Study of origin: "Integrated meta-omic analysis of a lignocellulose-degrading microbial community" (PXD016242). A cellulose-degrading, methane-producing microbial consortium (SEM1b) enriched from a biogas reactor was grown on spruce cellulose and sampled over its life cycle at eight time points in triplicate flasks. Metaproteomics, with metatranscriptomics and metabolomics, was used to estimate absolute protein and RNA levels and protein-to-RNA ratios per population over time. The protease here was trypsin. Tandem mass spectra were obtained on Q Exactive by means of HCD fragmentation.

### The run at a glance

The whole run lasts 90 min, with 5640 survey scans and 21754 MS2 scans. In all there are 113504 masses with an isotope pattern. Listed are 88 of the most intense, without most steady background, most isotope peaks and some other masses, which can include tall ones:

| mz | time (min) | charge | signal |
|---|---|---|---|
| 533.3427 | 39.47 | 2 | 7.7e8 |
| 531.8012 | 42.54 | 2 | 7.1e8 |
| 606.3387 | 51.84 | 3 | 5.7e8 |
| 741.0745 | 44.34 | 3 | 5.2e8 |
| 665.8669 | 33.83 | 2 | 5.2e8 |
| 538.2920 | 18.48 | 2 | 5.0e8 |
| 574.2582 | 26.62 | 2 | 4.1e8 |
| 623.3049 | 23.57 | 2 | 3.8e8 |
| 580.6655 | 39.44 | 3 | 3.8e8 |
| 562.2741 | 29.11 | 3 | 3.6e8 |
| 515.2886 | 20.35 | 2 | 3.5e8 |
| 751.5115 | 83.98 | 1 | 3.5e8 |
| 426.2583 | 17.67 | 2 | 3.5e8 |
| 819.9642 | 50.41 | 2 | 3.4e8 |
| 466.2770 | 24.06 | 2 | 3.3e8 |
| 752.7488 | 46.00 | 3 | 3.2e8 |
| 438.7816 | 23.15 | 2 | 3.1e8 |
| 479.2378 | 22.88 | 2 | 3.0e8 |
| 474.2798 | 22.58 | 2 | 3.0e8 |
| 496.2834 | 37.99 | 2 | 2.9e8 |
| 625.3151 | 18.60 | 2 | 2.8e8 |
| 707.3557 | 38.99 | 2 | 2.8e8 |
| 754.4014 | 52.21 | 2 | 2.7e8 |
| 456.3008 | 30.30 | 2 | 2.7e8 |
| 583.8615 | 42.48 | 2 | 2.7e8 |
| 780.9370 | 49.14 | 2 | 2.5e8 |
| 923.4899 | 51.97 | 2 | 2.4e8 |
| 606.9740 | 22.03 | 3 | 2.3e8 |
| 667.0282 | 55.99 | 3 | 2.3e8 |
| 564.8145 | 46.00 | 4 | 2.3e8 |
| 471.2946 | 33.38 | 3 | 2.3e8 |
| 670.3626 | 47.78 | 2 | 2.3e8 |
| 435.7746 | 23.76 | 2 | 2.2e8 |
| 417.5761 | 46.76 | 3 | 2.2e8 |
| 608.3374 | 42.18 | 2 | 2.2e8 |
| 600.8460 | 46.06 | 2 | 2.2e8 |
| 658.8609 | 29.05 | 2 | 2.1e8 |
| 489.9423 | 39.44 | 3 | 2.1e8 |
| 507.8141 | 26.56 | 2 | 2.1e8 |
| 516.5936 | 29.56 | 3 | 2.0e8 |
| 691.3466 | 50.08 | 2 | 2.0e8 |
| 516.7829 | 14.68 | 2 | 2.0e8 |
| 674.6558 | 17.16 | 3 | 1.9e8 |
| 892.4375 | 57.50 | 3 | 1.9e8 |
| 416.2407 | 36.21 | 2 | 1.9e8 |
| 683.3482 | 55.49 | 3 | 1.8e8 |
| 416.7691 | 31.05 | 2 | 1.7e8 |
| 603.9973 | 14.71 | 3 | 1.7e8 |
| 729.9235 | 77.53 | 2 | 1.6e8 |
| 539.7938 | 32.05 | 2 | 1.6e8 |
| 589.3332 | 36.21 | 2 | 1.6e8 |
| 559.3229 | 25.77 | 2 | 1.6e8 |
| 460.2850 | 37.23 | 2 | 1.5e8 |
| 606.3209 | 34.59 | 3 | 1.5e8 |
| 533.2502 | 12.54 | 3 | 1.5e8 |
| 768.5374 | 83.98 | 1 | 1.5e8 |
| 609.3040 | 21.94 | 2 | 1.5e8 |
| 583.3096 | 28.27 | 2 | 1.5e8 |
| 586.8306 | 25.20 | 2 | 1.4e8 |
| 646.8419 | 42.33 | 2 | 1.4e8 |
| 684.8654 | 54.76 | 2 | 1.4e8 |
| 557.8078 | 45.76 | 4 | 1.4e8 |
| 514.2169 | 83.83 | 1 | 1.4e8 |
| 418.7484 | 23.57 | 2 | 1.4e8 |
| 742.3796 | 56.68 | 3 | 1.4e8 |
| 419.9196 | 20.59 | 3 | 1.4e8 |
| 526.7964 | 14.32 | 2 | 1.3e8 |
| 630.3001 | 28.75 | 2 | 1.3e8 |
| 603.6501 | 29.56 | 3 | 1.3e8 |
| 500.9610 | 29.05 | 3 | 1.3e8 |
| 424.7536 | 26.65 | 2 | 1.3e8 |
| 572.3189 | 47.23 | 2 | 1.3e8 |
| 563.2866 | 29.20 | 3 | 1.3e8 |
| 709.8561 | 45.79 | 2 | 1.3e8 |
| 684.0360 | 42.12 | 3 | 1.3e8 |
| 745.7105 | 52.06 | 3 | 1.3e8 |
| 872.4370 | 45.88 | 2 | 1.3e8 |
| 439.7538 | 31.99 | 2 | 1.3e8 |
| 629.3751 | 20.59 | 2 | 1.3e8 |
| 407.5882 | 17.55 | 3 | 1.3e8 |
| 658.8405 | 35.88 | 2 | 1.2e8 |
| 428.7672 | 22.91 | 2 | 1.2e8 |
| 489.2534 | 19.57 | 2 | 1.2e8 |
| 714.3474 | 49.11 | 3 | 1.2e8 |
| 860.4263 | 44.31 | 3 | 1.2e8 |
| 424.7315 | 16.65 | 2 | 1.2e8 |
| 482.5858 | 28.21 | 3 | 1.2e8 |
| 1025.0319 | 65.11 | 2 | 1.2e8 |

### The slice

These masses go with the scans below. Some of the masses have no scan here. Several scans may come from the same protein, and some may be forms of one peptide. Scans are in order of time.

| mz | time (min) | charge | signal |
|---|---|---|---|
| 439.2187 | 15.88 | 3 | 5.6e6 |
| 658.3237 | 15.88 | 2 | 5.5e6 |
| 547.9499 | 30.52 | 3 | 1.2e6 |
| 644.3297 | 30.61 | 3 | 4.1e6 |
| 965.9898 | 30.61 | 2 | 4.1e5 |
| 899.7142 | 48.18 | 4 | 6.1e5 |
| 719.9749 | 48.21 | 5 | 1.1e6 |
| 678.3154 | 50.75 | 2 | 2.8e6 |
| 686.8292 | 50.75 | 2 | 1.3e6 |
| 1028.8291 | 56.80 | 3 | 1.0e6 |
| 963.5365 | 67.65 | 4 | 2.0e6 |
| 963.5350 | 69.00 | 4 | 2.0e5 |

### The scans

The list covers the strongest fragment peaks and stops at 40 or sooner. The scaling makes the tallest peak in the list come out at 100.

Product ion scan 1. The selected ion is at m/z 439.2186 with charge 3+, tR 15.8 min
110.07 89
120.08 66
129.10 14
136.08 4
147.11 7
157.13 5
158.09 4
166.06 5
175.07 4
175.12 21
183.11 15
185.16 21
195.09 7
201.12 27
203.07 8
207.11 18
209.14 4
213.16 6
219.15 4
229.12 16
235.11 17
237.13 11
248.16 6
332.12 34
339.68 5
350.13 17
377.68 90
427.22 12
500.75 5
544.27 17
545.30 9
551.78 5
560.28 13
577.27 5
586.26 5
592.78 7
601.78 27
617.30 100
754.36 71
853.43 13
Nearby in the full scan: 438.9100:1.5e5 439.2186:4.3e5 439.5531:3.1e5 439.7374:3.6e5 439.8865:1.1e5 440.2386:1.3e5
Possible identities:
- IDSFVHGGAQER	very strong
Identified fragments: 110.07 is H immonium, 120.08 is F immonium, 158.09 is y1-NH3, 175.07 is int DS-CO, 175.12 is y1, 195.09 is int HG, 201.12 is a2, 203.07 is int DS, 207.11 is int SF-CO, 209.14 is int VH-CO, 229.12 is b2, 235.11 is int SF, 237.13 is int VH, 332.12 is int DSF-H2O, 350.13 is int DSF, 377.68 is y7(2+), 427.22 is y8(2+), 500.75 is y9(2+), 544.27 is y10(2+), 560.28 is y5, 592.78 is y11-H2O(2+), 601.78 is y11(2+), 617.30 is y6, 754.36 is y7, 853.43 is y8

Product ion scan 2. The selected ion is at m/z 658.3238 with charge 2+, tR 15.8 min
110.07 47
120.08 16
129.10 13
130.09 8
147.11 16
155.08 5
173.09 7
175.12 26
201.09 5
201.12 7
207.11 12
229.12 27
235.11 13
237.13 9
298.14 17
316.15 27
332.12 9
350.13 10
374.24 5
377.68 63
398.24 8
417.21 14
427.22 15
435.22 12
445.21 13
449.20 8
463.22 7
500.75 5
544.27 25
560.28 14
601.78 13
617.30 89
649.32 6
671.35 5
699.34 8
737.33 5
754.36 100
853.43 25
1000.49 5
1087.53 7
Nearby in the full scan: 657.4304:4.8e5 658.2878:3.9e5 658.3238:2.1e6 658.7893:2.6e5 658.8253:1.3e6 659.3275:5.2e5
The same neutral mass as scan 1, at another charge and at about the same time. The peaks in common include scan 1's y6, y7, y7(2+), y8, y8(2+), y9(2+), y10(2+) and y11(2+).
Possible identities:
- IDSFVHGGAQER	very strong
Identified fragments: 110.07 is H immonium, 120.08 is F immonium, 175.12 is y1, 201.12 is a2, 207.11 is int SF-CO, 229.12 is b2, 235.11 is int SF, 237.13 is int VH, 298.14 is b3-H2O, 316.15 is b3, 332.12 is int DSF-H2O, 350.13 is int DSF, 377.68 is y7(2+), 427.22 is y8(2+), 435.22 is a4, 445.21 is b4-H2O, 449.20 is int DSFV, 463.22 is b4, 500.75 is y9(2+), 544.27 is y10(2+), 560.28 is y5, 601.78 is y11(2+), 617.30 is y6, 649.32 is parent-H2O(2+), 671.35 is a6, 699.34 is b6, 737.33 is y7-NH3, 754.36 is y7, 853.43 is y8, 1000.49 is y9, 1087.53 is y10

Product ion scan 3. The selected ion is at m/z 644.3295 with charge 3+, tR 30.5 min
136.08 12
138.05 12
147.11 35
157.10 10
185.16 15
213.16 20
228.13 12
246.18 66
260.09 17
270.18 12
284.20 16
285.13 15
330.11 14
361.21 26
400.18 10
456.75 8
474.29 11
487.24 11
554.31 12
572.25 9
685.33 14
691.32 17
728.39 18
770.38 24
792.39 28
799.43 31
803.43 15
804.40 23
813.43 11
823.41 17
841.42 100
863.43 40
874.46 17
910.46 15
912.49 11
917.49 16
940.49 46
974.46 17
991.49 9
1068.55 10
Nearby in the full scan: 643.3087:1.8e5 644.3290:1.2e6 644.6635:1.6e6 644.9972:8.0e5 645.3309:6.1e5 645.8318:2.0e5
Possible identities:
- GVIFHTDAVQAM[Oxidation]GNLDVK	very strong
Identified fragments: 147.11 is y1, 157.10 is b2, 185.16 is int VI-CO, 213.16 is int VI, 228.13 is int VQ, 246.18 is y2, 270.18 is b3, 285.13 is int FH, 361.21 is y3, 400.18 is int GNLD, 474.29 is y4, 487.24 is y9-H2O(2+), 554.31 is b5, 728.39 is y7-CH4SO, 770.38 is b7, 792.39 is y7, 799.43 is y8-CH4SO, 813.43 is a8, 823.41 is b8-H2O, 841.42 is b8, 863.43 is y8, 912.49 is a9, 940.49 is b9, 974.46 is y9-NH3, 991.49 is y9, 1068.55 is b10

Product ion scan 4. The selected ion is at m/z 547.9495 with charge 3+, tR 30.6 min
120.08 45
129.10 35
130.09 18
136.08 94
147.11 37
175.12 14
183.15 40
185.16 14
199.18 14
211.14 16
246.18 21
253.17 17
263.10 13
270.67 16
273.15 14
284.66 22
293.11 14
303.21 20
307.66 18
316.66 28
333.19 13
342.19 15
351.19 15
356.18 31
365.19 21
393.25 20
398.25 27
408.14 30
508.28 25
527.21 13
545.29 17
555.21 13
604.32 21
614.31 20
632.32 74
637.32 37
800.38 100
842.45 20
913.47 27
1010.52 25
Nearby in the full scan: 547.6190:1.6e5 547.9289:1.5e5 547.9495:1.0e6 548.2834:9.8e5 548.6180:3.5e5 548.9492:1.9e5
Possible identities:
- LRQM[Oxidation]SPLYEDFVK	very strong
Identified fragments: 120.08 is F immonium, 129.10 is y1-H2O, 130.09 is y1-NH3, 136.08 is Y immonium, 147.11 is y1, 183.15 is int PL-CO, 211.14 is int PL, 246.18 is y2, 253.17 is b2-NH3, 263.10 is int DF, 273.15 is b4(2+), 293.11 is int YE, 307.66 is b5-H2O(2+), 316.66 is b5(2+), 356.18 is b6-H2O(2+), 365.19 is b6(2+), 393.25 is y3, 398.25 is b3, 408.14 is int YED, 508.28 is y4, 545.29 is b4, 555.21 is int YEDF, 604.32 is a5, 614.31 is b5-H2O, 632.32 is b5, 637.32 is y5, 800.38 is y6, 842.45 is b7, 913.47 is y7, 1010.52 is y8

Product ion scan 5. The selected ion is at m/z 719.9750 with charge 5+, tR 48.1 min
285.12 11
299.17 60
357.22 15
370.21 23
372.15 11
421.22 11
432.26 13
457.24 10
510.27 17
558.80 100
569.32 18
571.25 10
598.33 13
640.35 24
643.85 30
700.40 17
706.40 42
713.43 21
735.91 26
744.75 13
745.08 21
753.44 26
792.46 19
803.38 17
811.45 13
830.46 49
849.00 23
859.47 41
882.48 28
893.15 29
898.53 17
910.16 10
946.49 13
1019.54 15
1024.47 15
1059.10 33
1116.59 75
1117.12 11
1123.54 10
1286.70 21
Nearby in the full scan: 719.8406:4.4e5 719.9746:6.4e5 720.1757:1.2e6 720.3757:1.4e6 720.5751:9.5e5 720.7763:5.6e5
Possible identities:
- GIQASSGSAC[Carbamidomethyl]TSGSLDPSHVLLAIGLPHEIAHGSLR	very strong
Identified fragments: 299.17 is b3, 370.21 is b4, 421.22 is int PSHV, 432.26 is y4, 457.24 is b5, 510.27 is y9(2+), 558.80 is y10(2+), 569.32 is y5, 640.35 is y6, 643.85 is y12(2+), 700.40 is y13(2+), 706.40 is y20(3+), 735.91 is y14(2+), 744.75 is y21(3+), 745.08 is y21(3+) 13C, 753.44 is y7, 792.46 is y15(2+), 811.45 is y23(3+), 830.46 is y24(3+), 849.00 is y16(2+), 859.47 is y25(3+), 882.48 is y8, 893.15 is y26(3+), 898.53 is y17(2+), 946.49 is y27(3+), 1019.54 is y9, 1059.10 is y20(2+), 1116.59 is y10, 1286.70 is y12

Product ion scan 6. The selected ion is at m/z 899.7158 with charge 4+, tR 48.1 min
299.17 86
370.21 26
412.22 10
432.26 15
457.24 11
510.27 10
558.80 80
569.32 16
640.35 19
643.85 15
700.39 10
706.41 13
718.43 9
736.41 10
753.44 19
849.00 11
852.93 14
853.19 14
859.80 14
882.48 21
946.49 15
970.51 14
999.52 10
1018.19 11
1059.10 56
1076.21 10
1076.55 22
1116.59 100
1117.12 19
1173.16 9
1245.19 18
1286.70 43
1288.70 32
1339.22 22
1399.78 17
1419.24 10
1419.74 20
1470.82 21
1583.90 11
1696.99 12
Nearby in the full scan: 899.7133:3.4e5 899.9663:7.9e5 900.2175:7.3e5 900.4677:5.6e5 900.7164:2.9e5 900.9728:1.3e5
Same neutral mass as scan 5, at another charge and at about the same time. The peaks in common include that scan's y10(2+), y12, y12(2+), y13(2+), y16(2+), y20(2+), y20(3+) and y27(3+).
Possible identities:
- GIQASSGSAC[Carbamidomethyl]TSGSLDPSHVLLAIGLPHEIAHGSLR	very strong
Identified fragments: 299.17 is b3, 370.21 is b4, 432.26 is y4, 457.24 is b5, 510.27 is y9(2+), 558.80 is y10(2+), 569.32 is y5, 640.35 is y6, 643.85 is y12(2+), 700.39 is y13(2+), 706.41 is y20(3+), 736.41 is y7-NH3, 753.44 is y7, 849.00 is y16(2+), 882.48 is y8, 946.49 is y27(3+), 1018.19 is y30(3+), 1059.10 is y20(2+), 1076.21 is y32(3+), 1076.55 is y32(3+) 13C, 1116.59 is y10, 1173.16 is y22(2+), 1245.19 is y24(2+), 1286.70 is y12, 1288.70 is y25(2+), 1339.22 is y26(2+), 1399.78 is y13, 1419.24 is y27(2+), 1419.74 is y27(2+) 13C, 1470.82 is y14, 1583.90 is y15, 1696.99 is y16

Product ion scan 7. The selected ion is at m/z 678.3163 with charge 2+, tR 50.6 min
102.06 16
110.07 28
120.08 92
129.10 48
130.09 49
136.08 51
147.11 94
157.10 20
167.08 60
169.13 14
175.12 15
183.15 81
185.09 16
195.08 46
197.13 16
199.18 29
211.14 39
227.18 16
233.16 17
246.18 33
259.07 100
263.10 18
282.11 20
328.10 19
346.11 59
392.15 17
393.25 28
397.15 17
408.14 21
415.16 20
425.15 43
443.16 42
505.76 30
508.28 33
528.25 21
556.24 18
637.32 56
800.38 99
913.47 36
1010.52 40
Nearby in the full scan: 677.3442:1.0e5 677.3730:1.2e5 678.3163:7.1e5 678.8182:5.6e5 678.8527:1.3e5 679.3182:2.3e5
Relative to scan 4, the neutral mass is about 286.21 Da lighter. Shared peaks include that scan's y1, y2, y3, y4, y5, y6, y7 and y8. Moved by the same mass: scan 4's b4 to 259.07 (b2 here), b5 to 346.11 (b3 here), b7 to 556.24 (b5 here).
Possible identities:
- [Gln->pyro-Glu]-QM[Oxidation]SPLYEDFVK	very strong
Identified fragments: 102.06 is E immonium, 120.08 is F immonium, 129.10 is y1-H2O, 130.09 is y1-NH3, 136.08 is Y immonium, 147.11 is y1, 157.10 is int SP-CO, 167.08 is int SP-H2O, 183.15 is int PL-CO, 185.09 is int SP, 195.08 is b2-CH4SO, 211.14 is int PL, 246.18 is y2, 259.07 is b2, 263.10 is int DF, 282.11 is b3-CH4SO, 328.10 is b3-H2O, 346.11 is b3, 392.15 is int EDF, 393.25 is y3, 408.14 is int YED, 415.16 is a4, 425.15 is b4-H2O, 443.16 is b4, 505.76 is y8(2+), 508.28 is y4, 528.25 is a5, 556.24 is b5, 637.32 is y5, 800.38 is y6, 913.47 is y7, 1010.52 is y8

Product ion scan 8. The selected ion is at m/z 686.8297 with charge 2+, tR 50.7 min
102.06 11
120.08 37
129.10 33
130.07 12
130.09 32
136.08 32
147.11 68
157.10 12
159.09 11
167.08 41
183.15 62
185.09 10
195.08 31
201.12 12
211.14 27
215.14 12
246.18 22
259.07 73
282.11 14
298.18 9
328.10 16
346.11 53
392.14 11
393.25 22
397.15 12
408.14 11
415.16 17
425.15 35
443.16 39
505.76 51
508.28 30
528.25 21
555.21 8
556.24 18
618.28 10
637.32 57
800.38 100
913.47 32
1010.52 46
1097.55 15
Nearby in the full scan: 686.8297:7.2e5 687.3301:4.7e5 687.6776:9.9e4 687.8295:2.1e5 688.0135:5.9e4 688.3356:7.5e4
Against scan 7, the neutral mass is about 17.03 Da heavier. Recurring here: that scan's y2, y3, y4, y5, y6, y7, y8 and y8(2+).
Possible identities:
- QM[Oxidation]SPLYEDFVK	very strong
Identified fragments: 102.06 is E immonium, 120.08 is F immonium, 129.10 is y1-H2O, 130.09 is y1-NH3, 136.08 is Y immonium, 147.11 is y1, 157.10 is int SP-CO, 167.08 is int SP-H2O, 183.15 is int PL-CO, 185.09 is int SP, 211.14 is int PL, 246.18 is y2, 259.07 is b2-NH3, 298.18 is int SPL, 346.11 is b3-NH3, 392.14 is int EDF, 393.25 is y3, 408.14 is int YED, 443.16 is b4-NH3, 505.76 is y8(2+), 508.28 is y4, 555.21 is int YEDF, 556.24 is b5-NH3, 618.28 is int PLYED, 637.32 is y5, 800.38 is y6, 913.47 is y7, 1010.52 is y8, 1097.55 is y9

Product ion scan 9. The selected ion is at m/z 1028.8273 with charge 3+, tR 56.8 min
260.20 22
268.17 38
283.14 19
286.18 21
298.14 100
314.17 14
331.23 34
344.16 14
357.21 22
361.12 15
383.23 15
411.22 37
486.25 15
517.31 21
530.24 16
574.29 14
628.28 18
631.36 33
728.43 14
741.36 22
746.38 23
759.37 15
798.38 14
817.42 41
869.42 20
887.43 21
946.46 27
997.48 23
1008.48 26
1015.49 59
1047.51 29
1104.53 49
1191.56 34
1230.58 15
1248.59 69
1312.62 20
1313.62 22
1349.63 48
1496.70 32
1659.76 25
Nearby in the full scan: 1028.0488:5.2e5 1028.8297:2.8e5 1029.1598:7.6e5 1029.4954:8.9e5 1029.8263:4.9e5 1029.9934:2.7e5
Possible identities:
- GVIAEC[Carbamidomethyl]LGAQPSEIYFTGSGTEADNWAIK	very strong
Identified fragments: 260.20 is y2, 314.17 is int IAE, 331.23 is y3, 361.12 is int AEC[Carbamidomethyl], 517.31 is y4, 631.36 is y5, 746.38 is y6, 817.42 is y7, 946.46 is y8, 1047.51 is y9, 1104.53 is y10, 1191.56 is y11, 1230.58 is y12-H2O, 1248.59 is y12, 1312.62 is b13, 1313.62 is b13 13C, 1349.63 is y13, 1496.70 is y14, 1659.76 is y15

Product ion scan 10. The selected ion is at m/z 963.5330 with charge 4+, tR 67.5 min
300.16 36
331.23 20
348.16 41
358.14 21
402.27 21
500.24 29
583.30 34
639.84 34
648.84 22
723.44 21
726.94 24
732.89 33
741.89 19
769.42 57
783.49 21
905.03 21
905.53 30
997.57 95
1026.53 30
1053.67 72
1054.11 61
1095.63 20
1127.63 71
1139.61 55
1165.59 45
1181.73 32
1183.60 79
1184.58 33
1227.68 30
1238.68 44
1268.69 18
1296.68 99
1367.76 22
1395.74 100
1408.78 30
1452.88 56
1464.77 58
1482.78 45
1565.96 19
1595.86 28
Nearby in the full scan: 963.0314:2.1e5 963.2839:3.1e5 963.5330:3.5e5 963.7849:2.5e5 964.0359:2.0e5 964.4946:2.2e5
Possible identities:
- DLAEAIRPDTTLVSIMMANNEIGTIQPIKELAAIAK	strong
Identified fragments: 300.16 is b3, 331.23 is y3, 358.14 is int NNE, 402.27 is y4, 500.24 is b5, 583.30 is b11-H2O(2+), 639.84 is b12-H2O(2+), 648.84 is b12(2+), 726.94 is y14(2+), 732.89 is b14-H2O(2+), 741.89 is b14(2+), 769.42 is b7, 783.49 is y15(2+), 905.03 is y17(2+), 905.53 is y17(2+) 13C, 997.57 is y19(2+), 1053.67 is y10, 1165.59 is b11-H2O, 1181.73 is y11, 1183.60 is b11, 1268.69 is a12, 1296.68 is b12, 1367.76 is a13, 1395.74 is b13, 1452.88 is y14, 1464.77 is b14-H2O, 1482.78 is b14, 1565.96 is y15, 1595.86 is b15

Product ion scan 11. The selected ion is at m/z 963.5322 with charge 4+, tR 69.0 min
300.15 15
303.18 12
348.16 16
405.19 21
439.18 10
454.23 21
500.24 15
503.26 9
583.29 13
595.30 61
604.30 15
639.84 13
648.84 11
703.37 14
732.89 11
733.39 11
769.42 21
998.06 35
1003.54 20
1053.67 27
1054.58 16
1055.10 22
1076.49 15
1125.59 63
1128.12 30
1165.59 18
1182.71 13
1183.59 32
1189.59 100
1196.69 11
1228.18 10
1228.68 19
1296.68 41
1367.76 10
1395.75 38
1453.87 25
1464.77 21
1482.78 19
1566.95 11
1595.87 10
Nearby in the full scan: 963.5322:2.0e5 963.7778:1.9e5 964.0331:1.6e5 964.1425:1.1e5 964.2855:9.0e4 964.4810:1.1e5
Same precursor as scan 10. Recurring here: that scan's b7, b11, b12, b12(2+), b13, b14, b15 and y10.
Possible identities:
- DLAEAIRPDTTLVSIMMANNEIGTIQPIKELAAIAK	strong
Identified fragments: 300.15 is b3, 500.24 is b5, 583.29 is b11-H2O(2+), 639.84 is b12-H2O(2+), 648.84 is b12(2+), 732.89 is b14-H2O(2+), 733.39 is b14-H2O(2+) 13C, 769.42 is b7, 1053.67 is y10, 1054.58 is y20-NH3(2+), 1165.59 is b11-H2O, 1183.59 is b11, 1296.68 is b12, 1367.76 is a13, 1395.75 is b13, 1464.77 is b14-H2O, 1482.78 is b14, 1595.87 is b15

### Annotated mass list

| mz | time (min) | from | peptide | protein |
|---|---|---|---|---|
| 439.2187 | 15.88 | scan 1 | IDSFVHGGAQER | iscS1 |
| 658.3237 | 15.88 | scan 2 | IDSFVHGGAQER | iscS1 |
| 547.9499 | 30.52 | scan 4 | LRQM[Oxidation]SPLYEDFVK | iscS1 |
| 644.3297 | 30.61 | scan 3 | GVIFHTDAVQAM[Oxidation]GNLDVK | iscS1 |
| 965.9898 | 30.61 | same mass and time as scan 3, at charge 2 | GVIFHTDAVQAM[Oxidation]GNLDVK | iscS1 |
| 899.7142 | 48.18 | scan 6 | GIQASSGSAC[Carbamidomethyl]TSGSLDPSHVLLAIGLPHEIAHGSLR | iscS1 |
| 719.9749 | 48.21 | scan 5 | GIQASSGSAC[Carbamidomethyl]TSGSLDPSHVLLAIGLPHEIAHGSLR | iscS1 |
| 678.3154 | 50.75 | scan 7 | [Gln->pyro-Glu]-QM[Oxidation]SPLYEDFVK | iscS1 |
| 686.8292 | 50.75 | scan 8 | QM[Oxidation]SPLYEDFVK | iscS1 |
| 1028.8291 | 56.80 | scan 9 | GVIAEC[Carbamidomethyl]LGAQPSEIYFTGSGTEADNWAIK | iscS1 |
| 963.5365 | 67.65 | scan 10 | DLAEAIRPDTTLVSIMMANNEIGTIQPIKELAAIAK | iscS1 |
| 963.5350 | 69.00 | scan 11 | DLAEAIRPDTTLVSIMMANNEIGTIQPIKELAAIAK | iscS1 |

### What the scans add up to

- Scans 1, 2, 3, 4, 5, 6, 7, 8, 9, 10 and 11: 7 peptides of Cysteine desulfurase IscS (iscS1, L7VQR6, Thermoclostridium stercorarium). These scans cover residues 54-82, 134-169, 172-189, 222-233, 318-353 and 379-391 of its 396 residues.